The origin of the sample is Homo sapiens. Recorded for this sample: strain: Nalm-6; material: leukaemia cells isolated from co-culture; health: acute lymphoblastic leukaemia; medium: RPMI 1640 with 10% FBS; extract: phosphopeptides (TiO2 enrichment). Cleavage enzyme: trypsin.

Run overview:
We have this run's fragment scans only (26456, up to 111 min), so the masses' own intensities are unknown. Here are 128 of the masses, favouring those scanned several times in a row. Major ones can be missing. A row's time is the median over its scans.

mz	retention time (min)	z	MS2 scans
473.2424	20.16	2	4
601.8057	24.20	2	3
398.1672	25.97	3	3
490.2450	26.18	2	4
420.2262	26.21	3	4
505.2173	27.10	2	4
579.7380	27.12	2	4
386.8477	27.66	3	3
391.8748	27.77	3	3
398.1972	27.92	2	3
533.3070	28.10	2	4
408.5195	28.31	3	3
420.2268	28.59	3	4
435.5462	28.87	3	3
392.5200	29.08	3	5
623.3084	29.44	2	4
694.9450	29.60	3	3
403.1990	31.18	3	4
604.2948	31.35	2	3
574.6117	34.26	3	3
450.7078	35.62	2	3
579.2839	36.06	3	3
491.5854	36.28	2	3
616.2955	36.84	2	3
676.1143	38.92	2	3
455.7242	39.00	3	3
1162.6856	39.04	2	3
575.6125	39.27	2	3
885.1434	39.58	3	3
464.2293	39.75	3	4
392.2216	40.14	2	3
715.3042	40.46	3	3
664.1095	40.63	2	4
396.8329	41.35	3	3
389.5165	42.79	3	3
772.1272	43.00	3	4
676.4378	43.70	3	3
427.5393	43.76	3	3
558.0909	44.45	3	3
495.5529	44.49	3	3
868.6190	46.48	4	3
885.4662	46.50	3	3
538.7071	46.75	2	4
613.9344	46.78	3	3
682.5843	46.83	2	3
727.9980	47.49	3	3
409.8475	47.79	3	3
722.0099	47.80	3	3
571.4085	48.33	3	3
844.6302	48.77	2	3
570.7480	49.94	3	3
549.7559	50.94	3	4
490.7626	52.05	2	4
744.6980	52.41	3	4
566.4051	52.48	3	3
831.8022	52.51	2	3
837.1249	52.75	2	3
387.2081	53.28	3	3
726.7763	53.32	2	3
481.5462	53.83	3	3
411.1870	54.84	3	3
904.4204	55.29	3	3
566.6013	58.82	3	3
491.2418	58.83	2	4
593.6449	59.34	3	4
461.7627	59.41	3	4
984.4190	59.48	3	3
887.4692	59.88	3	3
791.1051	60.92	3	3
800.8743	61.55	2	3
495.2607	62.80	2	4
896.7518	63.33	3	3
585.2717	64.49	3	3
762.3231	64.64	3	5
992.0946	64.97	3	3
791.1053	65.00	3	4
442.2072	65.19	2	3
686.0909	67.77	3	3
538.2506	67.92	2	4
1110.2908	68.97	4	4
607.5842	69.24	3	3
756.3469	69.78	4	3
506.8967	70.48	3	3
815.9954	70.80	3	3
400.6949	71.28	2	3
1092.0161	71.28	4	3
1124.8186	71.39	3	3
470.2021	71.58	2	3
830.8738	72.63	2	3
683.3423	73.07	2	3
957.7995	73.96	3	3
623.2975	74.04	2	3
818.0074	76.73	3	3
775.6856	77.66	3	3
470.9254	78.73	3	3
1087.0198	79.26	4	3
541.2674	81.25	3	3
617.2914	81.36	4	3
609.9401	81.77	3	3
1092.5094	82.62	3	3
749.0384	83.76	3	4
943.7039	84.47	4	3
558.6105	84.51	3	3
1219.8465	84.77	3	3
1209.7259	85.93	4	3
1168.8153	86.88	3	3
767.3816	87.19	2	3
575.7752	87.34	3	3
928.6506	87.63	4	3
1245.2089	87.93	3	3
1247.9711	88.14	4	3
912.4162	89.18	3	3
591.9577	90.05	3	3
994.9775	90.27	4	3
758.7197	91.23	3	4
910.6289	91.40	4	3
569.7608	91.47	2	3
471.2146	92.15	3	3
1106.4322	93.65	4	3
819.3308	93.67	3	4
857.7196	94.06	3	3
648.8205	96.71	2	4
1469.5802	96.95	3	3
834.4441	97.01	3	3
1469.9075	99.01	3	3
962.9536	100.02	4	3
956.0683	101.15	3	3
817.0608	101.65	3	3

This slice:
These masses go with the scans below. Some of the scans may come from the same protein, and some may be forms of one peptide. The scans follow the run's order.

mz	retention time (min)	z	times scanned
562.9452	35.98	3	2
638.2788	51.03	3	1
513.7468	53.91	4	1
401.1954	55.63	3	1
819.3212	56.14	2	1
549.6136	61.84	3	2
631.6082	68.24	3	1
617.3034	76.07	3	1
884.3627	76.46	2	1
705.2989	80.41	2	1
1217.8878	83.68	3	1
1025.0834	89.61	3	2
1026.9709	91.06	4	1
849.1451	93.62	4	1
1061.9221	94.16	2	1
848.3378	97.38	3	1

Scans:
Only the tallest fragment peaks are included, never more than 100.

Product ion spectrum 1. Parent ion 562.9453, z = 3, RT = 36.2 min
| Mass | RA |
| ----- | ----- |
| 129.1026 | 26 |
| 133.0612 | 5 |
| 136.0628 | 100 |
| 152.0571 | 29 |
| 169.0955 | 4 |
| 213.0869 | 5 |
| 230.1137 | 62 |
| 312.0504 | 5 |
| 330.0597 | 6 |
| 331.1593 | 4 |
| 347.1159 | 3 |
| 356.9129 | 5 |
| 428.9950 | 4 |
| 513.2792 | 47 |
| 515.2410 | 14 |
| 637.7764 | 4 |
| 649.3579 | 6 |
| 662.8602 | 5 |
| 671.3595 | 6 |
Hits: no peptide assigned

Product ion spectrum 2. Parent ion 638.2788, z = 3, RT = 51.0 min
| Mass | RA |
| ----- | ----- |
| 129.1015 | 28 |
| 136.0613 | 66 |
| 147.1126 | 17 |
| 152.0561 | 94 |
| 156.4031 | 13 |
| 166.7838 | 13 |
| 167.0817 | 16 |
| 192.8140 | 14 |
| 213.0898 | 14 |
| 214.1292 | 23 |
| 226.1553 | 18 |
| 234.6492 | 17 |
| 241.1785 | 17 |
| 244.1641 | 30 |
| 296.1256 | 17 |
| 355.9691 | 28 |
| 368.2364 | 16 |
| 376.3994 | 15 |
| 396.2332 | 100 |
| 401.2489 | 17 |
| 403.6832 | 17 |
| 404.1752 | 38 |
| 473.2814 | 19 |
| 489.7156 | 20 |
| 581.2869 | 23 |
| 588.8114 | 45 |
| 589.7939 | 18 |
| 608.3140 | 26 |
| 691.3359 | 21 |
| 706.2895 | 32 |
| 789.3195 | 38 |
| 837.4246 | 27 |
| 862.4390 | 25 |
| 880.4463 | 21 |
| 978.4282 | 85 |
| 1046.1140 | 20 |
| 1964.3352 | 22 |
Hits: {"RGS[Phospho]LPDTQPSQGPST[Phospho]PK": "45%", "RGS[Phospho]LPDTQPSQGPS[Phospho]TPK": "40%", "RGS[Phospho]LPDTQPS[Phospho]QGPSTPK": "15%"}
These differ only in where the modification sits.
Fragment assignments, assuming the first:
y(1) 147.1126
y(2) 244.1641
y(3)++ 213.0898
y(9) 978.4282
y(9)++ 489.7156
b(2) 214.1292
b(6) 706.2895
b(7)++ 404.1752
y(1)-H2O 129.1015
y(2)-H2O 226.1553
y(5)-H2O++ 296.1256
y(9)-H3PO4 880.4463
b(4)-H3PO4 396.2332
b(6)-H3PO4 608.3140
b(7)-H2O 789.3195
b(8)-H3PO4 837.4246

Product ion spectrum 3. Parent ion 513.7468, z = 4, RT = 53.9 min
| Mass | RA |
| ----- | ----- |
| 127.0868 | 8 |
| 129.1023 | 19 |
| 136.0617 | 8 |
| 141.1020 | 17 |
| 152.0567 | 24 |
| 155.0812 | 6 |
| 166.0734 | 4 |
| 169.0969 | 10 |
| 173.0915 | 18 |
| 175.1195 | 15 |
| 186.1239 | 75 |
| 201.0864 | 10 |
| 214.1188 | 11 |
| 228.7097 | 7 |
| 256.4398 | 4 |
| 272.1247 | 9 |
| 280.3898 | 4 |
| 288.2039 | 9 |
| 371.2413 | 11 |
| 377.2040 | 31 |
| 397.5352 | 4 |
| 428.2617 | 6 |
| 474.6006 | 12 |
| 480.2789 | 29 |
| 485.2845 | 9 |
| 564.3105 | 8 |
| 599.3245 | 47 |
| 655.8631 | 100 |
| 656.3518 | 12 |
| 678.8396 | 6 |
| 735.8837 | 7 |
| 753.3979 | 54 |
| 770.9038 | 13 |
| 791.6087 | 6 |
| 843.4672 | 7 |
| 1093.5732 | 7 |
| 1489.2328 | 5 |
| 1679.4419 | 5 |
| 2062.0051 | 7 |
Hits: {"NVAEALGHS[Phospho]PKDPGGGGGPVR": "99%"}
Fragment assignments:
y(1) 175.1195
y(3) 371.2413
y(3)++ 186.1239
y(4) 428.2617
y(5) 485.2845
y(7) 599.3245
y(8) 656.3518
y(9) 753.3979
y(9)++ 377.2040
y(12) 1093.5732
b(2) 214.1188
y(15)-H3PO4++ 678.8396
y(17)-H3PO4++ 770.9038
PG-CO internal 127.0868
PG internal 155.0812
AE-CO internal 173.0915
AE internal 201.0864
AEA internal 272.1247

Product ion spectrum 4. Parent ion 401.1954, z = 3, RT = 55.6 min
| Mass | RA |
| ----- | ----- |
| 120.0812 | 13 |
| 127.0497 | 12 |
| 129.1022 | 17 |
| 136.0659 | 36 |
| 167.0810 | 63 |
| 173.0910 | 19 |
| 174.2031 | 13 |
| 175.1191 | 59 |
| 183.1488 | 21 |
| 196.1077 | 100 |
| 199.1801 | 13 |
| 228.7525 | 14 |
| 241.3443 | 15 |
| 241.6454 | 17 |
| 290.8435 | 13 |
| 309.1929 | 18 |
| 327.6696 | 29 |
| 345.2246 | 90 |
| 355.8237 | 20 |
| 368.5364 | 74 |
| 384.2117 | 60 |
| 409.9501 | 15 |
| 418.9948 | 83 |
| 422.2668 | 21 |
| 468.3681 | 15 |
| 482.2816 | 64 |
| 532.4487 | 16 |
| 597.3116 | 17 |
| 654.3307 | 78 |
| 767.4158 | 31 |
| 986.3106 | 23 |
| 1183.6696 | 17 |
Hits: {"GS[Phospho]PLLGDHAVR": "99%"}
Fragment assignments:
y(1) 175.1191
y(3) 345.2246
y(4) 482.2816
y(4)++ 241.6454
y(5) 597.3116
y(6) 654.3307
y(6)++ 327.6696
y(7) 767.4158
y(7)++ 384.2117
b(2)-H3PO4 127.0497
parent-H3PO4+++ 368.5364

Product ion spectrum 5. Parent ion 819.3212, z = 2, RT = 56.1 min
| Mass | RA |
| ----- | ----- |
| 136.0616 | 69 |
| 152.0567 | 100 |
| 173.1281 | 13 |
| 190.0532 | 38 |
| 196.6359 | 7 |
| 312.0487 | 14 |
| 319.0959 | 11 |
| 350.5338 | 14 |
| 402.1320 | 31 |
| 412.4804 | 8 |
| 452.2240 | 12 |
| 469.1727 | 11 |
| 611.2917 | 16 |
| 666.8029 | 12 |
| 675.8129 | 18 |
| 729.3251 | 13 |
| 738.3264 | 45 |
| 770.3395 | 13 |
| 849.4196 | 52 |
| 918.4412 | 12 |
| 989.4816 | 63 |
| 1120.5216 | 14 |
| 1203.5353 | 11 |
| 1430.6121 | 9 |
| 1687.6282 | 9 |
Hits: {"[Acetyl]-M[Oxidation]ETMAS[Phospho]PGKDNYR": "99%"}
Fragment assignments:
y(3) 452.2240
y(7) 849.4196
b(1) 190.0532
b(2) 319.0959
y(8)-H3PO4 918.4412
y(9)-H3PO4 989.4816
y(10)-H3PO4 1120.5216
y(11)-H3PO4++ 611.2917
y(12)-H3PO4++ 675.8129
b(3)-H2O 402.1320
parent-H3PO4++ 770.3395

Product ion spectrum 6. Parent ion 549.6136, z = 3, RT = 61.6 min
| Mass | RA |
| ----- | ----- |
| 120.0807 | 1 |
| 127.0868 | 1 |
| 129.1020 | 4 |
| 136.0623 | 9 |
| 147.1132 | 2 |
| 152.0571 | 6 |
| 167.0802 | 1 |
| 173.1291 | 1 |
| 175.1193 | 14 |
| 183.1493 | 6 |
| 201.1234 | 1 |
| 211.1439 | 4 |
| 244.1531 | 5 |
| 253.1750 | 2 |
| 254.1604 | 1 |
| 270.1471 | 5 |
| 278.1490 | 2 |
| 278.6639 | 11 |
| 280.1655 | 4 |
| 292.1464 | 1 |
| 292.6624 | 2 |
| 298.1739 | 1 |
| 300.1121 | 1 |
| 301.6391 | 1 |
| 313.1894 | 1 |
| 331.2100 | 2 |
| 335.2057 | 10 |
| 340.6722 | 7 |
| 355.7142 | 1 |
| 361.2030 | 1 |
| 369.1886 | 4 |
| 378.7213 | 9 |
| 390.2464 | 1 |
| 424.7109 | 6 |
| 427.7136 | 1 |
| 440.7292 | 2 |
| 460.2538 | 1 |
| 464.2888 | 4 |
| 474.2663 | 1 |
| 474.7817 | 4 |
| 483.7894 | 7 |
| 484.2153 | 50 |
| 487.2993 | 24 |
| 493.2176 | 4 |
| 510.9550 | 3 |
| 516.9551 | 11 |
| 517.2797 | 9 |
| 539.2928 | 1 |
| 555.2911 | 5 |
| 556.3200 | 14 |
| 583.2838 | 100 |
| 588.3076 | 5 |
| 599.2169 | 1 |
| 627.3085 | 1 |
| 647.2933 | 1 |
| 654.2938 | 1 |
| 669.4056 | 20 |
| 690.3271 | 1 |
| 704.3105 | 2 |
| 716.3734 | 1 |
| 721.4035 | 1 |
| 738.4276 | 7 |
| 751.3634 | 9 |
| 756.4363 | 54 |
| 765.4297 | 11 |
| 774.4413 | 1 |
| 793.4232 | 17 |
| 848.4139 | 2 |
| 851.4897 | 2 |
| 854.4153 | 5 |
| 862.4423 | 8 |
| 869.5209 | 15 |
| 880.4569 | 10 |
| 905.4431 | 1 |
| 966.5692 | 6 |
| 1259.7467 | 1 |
Hits: {"RPDDVPLSLS[Phospho]PSKR": "99%"}
Fragment assignments:
y(1) 175.1193
y(3) 390.2464
y(4) 487.2993
y(4)++ 244.1531
y(5) 654.2938
y(7) 854.4153
y(7)++ 427.7136
b(2) 254.1604
b(3) 369.1886
b(4) 484.2153
b(5) 583.2838
b(5)++ 292.1464
b(6)++ 340.6722
b(7) 793.4232
b(8) 880.4569
b(8)++ 440.7292
y(5)-H3PO4 556.3200
y(5)-H3PO4++ 278.6639
y(6)-H3PO4 669.4056
y(6)-H3PO4++ 335.2057
y(7)-H3PO4 756.4363
y(7)-H3PO4++ 378.7213
y(8)-H3PO4 869.5209
y(9)-H3PO4 966.5692
y(9)-H3PO4++ 483.7894
b(8)-H2O 862.4423
a(5) 555.2911
a(7) 765.4297
parent-H3PO4+++ 516.9551
LS-CO internal 173.1291
PL-CO internal 183.1493
LS internal 201.1234
PL internal 211.1439
PLS-H2O internal 280.1655
PLS internal 298.1739
PSK internal 313.1894

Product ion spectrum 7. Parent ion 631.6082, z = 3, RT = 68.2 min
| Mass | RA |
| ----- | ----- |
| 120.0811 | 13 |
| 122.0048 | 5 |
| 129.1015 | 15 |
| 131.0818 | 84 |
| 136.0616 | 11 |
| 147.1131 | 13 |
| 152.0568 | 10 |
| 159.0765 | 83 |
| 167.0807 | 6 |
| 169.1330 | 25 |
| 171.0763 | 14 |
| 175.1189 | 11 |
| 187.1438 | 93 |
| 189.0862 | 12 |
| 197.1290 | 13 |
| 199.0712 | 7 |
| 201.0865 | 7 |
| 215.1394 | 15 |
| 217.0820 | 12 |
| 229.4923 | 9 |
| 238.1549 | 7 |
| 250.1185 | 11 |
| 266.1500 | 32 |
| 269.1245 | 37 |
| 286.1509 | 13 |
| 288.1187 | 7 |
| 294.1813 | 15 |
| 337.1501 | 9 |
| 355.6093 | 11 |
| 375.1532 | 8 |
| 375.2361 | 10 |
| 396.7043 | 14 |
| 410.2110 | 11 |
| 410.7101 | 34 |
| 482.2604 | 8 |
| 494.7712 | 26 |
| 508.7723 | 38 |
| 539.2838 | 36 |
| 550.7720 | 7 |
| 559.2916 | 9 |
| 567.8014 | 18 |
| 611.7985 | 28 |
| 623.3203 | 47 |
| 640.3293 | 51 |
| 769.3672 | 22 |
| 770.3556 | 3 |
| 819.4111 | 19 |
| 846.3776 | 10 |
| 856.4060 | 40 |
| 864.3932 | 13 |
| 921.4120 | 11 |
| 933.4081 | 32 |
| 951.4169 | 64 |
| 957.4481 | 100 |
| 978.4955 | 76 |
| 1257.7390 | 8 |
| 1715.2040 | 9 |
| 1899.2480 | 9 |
Hits: {"SAESPTS[Phospho]PVTSETGSTFK": "95%"}
Fragment assignments:
y(1) 147.1131
y(2) 294.1813
y(4) 482.2604
y(5) 539.2838
y(6) 640.3293
y(7) 769.3672
y(8) 856.4060
y(9) 957.4481
b(2) 159.0765
b(3) 288.1187
b(4) 375.1532
y(1)-H2O 129.1015
y(12)-H3PO4++ 611.7985
a(2) 131.0818
F immonium 120.0811

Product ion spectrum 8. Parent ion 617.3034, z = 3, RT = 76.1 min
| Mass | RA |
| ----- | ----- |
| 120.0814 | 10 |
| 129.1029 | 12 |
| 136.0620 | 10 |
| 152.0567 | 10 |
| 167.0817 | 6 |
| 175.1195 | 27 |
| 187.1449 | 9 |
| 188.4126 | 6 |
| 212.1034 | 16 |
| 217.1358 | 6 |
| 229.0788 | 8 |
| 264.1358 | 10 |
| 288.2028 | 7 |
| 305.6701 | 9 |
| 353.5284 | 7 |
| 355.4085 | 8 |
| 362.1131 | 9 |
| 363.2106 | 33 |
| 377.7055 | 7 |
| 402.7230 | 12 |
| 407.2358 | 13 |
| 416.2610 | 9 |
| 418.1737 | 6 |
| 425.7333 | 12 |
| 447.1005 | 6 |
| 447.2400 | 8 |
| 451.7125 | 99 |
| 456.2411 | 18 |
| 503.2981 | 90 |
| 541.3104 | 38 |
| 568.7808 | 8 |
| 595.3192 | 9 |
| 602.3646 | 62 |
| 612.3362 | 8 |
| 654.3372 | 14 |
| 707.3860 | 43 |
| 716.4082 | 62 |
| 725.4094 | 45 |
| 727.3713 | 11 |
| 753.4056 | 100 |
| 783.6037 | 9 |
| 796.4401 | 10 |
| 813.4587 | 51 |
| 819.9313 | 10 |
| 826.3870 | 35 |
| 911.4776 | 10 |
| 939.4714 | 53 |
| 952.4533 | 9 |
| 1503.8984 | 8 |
Hits: {"LT[Phospho]QYHGGSLPNVSQLR": "60%", "LTQYHGGS[Phospho]LPNVSQLR": "35%"}
These differ only in where the modification sits.
Fragment assignments, assuming the first:
y(1) 175.1195
y(2) 288.2028
y(3) 416.2610
y(4) 503.2981
y(5) 602.3646
y(6) 716.4082
y(7) 813.4587
y(7)++ 407.2358
y(7)-NH3 796.4401
y(15)-H3PO4++ 819.9313
b(8)-H3PO4 826.3870
b(9)-H3PO4 939.4714

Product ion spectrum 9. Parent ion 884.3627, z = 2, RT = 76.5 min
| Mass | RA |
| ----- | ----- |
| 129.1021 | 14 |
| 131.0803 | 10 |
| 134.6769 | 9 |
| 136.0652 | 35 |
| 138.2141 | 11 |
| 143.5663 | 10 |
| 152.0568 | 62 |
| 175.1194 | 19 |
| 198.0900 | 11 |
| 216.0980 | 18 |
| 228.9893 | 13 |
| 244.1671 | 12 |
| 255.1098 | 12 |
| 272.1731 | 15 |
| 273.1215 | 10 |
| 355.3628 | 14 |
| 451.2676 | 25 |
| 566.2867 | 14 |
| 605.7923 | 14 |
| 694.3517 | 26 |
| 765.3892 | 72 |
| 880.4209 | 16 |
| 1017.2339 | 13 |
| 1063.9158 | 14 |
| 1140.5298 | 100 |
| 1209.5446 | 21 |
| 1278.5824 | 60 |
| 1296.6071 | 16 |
Hits: {"GTNTSS[Phospho]PYDAGADYLR": "95%"}
Fragment assignments:
y(1) 175.1194
y(3) 451.2676
y(4) 566.2867
y(6) 694.3517
y(7) 765.3892
y(8) 880.4209
y(10) 1140.5298
b(3) 273.1215
y(11)-H3PO4 1209.5446
y(12)-H3PO4 1296.6071
b(3)-H2O 255.1098
a(2) 131.0803
TN internal 216.0980

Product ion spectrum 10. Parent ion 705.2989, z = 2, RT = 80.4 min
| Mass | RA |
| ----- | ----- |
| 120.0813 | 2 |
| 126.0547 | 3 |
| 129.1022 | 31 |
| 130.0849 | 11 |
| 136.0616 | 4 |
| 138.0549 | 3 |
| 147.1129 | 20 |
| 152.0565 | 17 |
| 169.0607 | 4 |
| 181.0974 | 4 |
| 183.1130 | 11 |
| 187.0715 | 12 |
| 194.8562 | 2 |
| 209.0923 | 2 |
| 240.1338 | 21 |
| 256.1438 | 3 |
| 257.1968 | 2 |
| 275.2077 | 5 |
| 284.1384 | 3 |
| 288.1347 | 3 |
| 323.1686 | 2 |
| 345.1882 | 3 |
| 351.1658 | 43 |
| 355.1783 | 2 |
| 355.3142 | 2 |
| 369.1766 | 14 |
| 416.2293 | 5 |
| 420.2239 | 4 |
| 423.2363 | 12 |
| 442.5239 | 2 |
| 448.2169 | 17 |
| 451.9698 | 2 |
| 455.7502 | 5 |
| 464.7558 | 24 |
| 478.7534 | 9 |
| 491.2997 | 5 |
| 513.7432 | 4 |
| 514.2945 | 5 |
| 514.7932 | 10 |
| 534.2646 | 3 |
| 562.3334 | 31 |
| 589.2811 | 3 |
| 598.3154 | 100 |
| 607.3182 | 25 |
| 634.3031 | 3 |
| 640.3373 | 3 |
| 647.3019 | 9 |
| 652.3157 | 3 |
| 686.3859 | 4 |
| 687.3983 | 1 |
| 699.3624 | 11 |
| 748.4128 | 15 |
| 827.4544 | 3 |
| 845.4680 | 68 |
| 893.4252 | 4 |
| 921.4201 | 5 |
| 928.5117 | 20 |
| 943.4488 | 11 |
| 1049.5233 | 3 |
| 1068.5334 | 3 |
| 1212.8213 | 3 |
Hits: {"EGVT[Phospho]PWAS[Phospho]FKK": "99%"}
Fragment assignments:
y(1) 147.1129
y(2) 275.2077
y(4) 589.2811
y(7) 943.4488
b(2) 187.0715
y(1)-H2O 129.1022
y(1)-NH3 130.0849
y(2)-H2O 257.1968
y(4)-H3PO4 491.2997
y(5)-H3PO4 562.3334
y(6)-H3PO4 748.4128
y(7)-H3PO4 845.4680
y(7)-H3PO4++ 423.2363
y(8)-H3PO4++ 513.7432
b(2)-H2O 169.0607
b(4)-H3PO4 369.1766
b(6)-H3PO4 652.3157
PWA internal 355.1783
F immonium 120.0813

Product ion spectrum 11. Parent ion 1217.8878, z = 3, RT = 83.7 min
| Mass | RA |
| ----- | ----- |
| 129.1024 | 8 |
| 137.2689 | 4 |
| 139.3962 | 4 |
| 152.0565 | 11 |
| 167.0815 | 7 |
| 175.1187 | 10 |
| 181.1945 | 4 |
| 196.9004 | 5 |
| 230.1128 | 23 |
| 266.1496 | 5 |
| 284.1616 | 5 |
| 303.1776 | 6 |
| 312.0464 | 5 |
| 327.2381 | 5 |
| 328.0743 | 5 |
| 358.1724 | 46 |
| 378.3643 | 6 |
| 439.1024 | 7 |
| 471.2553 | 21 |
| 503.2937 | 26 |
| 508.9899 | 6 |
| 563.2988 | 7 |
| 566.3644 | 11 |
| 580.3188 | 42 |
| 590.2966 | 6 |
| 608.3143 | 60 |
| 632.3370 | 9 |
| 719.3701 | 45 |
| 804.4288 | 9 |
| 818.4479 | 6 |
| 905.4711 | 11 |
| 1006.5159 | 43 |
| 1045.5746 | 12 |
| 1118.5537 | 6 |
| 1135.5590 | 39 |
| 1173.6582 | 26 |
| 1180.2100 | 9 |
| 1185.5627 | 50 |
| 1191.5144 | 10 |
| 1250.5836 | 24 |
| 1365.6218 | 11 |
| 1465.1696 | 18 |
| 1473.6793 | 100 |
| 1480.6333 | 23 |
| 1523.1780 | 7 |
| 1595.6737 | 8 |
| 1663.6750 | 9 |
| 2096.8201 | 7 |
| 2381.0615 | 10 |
Hits: {"TQQLHPVLQKPS[Phospho]VFGNDSDDDDETSVSESLQR": "65%", "TQQLHPVLQKPSVFGNDS[Phospho]DDDDETSVSESLQR": "30%"}
These differ only in where the modification sits.
Fragment assignments, assuming the first:
y(1) 175.1187
y(2) 303.1776
y(4) 503.2937
y(5) 632.3370
y(6) 719.3701
y(7) 818.4479
y(8) 905.4711
y(9) 1006.5159
y(10) 1135.5590
y(11) 1250.5836
y(12) 1365.6218
y(13) 1480.6333
y(14) 1595.6737
b(2) 230.1128
b(3) 358.1724
b(4) 471.2553
b(5) 608.3143
b(7) 804.4288
b(9) 1045.5746
b(10) 1173.6582
y(27)-H3PO4++ 1473.6793
b(5)-H2O 590.2966
a(5) 580.3188
PVLQK internal 566.3644

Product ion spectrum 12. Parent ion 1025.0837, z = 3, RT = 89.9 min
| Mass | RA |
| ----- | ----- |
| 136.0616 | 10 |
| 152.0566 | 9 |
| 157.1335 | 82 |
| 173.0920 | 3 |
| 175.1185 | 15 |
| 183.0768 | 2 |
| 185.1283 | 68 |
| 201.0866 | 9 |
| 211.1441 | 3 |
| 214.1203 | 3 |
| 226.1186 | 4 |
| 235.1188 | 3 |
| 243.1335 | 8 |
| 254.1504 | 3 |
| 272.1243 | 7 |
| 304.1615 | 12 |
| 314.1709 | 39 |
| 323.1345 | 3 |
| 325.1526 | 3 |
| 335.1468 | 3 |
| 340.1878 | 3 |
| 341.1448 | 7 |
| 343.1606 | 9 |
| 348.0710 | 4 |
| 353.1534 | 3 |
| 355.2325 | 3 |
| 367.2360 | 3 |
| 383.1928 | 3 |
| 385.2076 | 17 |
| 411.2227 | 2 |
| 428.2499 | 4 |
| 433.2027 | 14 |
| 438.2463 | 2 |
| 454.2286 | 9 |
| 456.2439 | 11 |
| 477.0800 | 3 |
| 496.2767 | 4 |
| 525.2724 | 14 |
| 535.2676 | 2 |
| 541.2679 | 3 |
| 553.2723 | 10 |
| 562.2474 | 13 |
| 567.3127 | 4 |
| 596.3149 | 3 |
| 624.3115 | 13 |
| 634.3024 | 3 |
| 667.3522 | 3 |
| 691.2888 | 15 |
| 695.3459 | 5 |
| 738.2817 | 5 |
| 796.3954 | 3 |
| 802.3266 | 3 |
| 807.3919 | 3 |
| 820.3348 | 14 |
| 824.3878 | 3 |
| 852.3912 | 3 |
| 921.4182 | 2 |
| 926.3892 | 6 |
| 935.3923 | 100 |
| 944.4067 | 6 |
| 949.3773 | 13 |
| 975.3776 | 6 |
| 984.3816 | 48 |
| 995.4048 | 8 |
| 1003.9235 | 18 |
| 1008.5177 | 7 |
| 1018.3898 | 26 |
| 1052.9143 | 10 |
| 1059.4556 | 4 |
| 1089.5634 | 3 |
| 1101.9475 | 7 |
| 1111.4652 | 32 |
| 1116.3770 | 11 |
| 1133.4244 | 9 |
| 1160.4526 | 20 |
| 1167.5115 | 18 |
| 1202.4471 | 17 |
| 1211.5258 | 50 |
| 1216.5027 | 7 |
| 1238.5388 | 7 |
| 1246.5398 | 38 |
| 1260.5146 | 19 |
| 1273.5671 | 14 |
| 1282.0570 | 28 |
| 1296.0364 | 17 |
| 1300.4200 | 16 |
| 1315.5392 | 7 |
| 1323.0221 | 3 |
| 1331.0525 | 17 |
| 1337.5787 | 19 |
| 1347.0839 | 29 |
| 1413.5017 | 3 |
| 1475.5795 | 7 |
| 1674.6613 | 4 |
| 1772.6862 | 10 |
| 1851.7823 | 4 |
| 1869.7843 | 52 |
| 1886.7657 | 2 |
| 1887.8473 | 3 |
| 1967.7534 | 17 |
Hits: {"ALEAASLSQHPPSLC[Carbamidomethyl]IS[Phospho]DS[Phospho]EEEEEER": "98%"}
Fragment assignments:
y(1) 175.1185
y(2) 304.1615
y(3) 433.2027
y(4) 562.2474
y(5) 691.2888
y(6) 820.3348
y(7) 949.3773
y(8) 1116.3770
b(2) 185.1283
b(3) 314.1709
b(4) 385.2076
b(5) 456.2439
b(10) 1008.5177
y(6)-H2O 802.3266
y(8)-H3PO4 1018.3898
y(9)-H3PO4 1133.4244
y(10)-H3PO4 1300.4200
y(11)-H3PO4 1413.5017
y(16)-H3PO4 1967.7534
y(16)-H3PO4++ 984.3816
y(17)-H3PO4++ 1052.9143
y(19)-H3PO4++ 1160.4526
y(21)-H3PO4++ 1260.5146
y(22)-H3PO4++ 1296.0364
b(6)-H2O 525.2724
a(2) 157.1335
a(5) 428.2499
EA-CO internal 173.0920
EA-H2O internal 183.0768
EA internal 201.0866
HP internal 235.1188
LE internal 243.1335
EAA internal 272.1243

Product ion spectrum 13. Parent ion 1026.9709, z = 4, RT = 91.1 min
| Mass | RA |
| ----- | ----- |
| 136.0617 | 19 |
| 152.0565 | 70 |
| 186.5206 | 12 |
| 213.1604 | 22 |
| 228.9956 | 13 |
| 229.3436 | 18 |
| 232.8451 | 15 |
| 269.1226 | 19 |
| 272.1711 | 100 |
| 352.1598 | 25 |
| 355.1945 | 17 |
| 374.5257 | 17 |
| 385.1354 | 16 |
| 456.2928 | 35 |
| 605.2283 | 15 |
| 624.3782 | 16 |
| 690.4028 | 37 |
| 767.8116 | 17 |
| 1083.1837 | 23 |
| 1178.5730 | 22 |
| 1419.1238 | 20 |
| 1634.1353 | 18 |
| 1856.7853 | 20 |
Hits: unidentified

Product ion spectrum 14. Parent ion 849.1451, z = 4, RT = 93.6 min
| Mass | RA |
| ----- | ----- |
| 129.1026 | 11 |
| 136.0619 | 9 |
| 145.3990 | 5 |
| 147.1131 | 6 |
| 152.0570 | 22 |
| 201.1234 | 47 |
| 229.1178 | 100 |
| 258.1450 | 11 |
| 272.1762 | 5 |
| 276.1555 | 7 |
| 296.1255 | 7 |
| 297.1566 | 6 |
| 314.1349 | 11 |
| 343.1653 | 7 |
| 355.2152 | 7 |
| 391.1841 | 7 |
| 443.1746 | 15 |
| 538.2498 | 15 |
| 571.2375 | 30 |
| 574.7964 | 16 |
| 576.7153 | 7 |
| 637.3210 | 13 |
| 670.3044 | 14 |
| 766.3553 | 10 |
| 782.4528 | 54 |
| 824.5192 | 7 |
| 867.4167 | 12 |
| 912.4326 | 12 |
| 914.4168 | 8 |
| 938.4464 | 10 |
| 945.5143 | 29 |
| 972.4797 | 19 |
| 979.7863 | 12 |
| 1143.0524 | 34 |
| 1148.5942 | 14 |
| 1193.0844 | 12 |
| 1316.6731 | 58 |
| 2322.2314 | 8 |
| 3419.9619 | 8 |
Hits: {"VELPSEEQVS[Phospho]GSQGPSEEKPAPLATEVFDEK": "45%", "VELPSEEQVSGS[Phospho]QGPSEEKPAPLATEVFDEK": "40%"}
These differ only in where the modification sits.
Fragment assignments, assuming the first:
y(1) 147.1131
y(2) 276.1555
y(3) 391.1841
y(4) 538.2498
y(5) 637.3210
y(6) 766.3553
y(7) 867.4167
y(8) 938.4464
y(10) 1148.5942
y(10)++ 574.7964
y(12) 1316.6731
y(18)++ 972.4797
b(2) 229.1178
b(8) 912.4326
y(1)-H2O 129.1026
y(2)-H2O 258.1450
y(22)-H3PO4++ 1143.0524
a(2) 201.1234
PSE-H2O internal 296.1255
PSE internal 314.1349
PSEE internal 443.1746
PSEEQ internal 571.2375
PSEEQV internal 670.3044

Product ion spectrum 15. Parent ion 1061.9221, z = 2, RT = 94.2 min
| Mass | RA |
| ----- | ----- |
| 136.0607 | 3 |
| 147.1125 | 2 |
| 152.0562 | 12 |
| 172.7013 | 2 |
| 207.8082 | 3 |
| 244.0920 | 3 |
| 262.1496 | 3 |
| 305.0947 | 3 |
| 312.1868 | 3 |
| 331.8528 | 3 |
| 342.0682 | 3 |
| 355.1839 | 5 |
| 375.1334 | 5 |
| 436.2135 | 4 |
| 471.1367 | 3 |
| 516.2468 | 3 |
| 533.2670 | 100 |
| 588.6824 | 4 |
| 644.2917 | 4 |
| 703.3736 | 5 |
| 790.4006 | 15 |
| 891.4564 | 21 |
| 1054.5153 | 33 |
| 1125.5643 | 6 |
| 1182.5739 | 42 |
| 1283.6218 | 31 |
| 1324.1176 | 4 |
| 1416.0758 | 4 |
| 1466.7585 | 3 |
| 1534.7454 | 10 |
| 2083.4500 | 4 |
Hits: {"SSS[Phospho]MS[Phospho]SLTGAYTSGIPSSSR": "20%", "SSS[Phospho]MSS[Phospho]LTGAYTSGIPSSSR": "20%", "SS[Phospho]SMS[Phospho]SLTGAYTSGIPSSSR": "20%", "SS[Phospho]SMSS[Phospho]LTGAYTSGIPSSSR": "15%"}
These differ only in where the modification sits.
Fragment assignments, assuming the first:
y(2) 262.1496
y(4) 436.2135
y(5) 533.2670
y(7) 703.3736
y(8) 790.4006
y(9) 891.4564
y(10) 1054.5153
y(11) 1125.5643
y(12) 1182.5739
y(13) 1283.6218
b(3) 342.0682
y(5)-NH3 516.2468
b(3)-H3PO4 244.0920
b(4)-H3PO4 375.1334

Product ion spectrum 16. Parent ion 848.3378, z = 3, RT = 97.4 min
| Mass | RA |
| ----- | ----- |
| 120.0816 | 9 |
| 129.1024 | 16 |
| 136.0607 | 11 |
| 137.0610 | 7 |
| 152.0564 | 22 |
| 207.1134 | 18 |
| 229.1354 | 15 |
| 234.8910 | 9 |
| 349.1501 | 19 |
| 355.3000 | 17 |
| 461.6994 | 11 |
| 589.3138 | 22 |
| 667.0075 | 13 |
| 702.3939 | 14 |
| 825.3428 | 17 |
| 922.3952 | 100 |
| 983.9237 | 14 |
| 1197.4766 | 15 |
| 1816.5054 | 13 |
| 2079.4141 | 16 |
Hits: {"SFNMPS[Phospho]LDKMDGSMPSEMESSR": "50%", "SFNMPSLDKMDGS[Phospho]MPSEMESSR": "5%"}
These differ only in where the modification sits.
Fragment assignments, assuming the first:
y(7) 825.3428
y(8) 922.3952
y(8)++ 461.6994
y(11) 1197.4766
b(3) 349.1501
a(2) 207.1134
F immonium 120.0816

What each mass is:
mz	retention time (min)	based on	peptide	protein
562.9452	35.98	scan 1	no label	-
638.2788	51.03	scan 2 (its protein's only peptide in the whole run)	RGS[Phospho]LPDTQPSQGPST[Phospho]PK (site uncertain)	KIF18B (rests on one peptide)
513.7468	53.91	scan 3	NVAEALGHS[Phospho]PKDPGGGGGPVR	IRF2BP1
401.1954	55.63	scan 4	GS[Phospho]PLLGDHAVR	FAM117A
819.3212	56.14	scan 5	[Acetyl]-M[Oxidation]ETMAS[Phospho]PGKDNYR	KPNA6
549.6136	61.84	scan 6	RPDDVPLSLS[Phospho]PSKR	LRWD1
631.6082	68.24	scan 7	SAESPTS[Phospho]PVTSETGSTFK	AKAP12
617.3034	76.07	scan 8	LT[Phospho]QYHGGSLPNVSQLR (site uncertain)	CRTC3
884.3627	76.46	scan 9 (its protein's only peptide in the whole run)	GTNTSS[Phospho]PYDAGADYLR	ZNF280C (rests on one peptide)
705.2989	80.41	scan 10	EGVT[Phospho]PWAS[Phospho]FKK	AKAP12
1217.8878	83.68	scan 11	TQQLHPVLQKPS[Phospho]VFGNDSDDDDETSVSESLQR (site uncertain)	NSRP1
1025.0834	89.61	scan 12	ALEAASLSQHPPSLC[Carbamidomethyl]IS[Phospho]DS[Phospho]EEEEEER	RRP8
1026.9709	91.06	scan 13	no label	-
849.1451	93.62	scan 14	VELPSEEQVS[Phospho]GSQGPSEEKPAPLATEVFDEK (site uncertain)	AKAP12
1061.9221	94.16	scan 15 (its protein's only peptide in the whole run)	SSS[Phospho]MS[Phospho]SLTGAYTSGIPSSSR (only a guess)	POM121C, if the peptide is right (rests on one peptide)
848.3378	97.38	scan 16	SFNMPS[Phospho]LDKMDGSMPSEMESSR (uncertain)	MIA2 (or a close relative), if the peptide is right

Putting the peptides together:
- Scans 7, 10 and 14: 3 peptides of A-kinase anchor protein 12 (AKAP12, Q02952). These scans cover residues 280-297, 377-407 and 605-615 of its 1782 residues.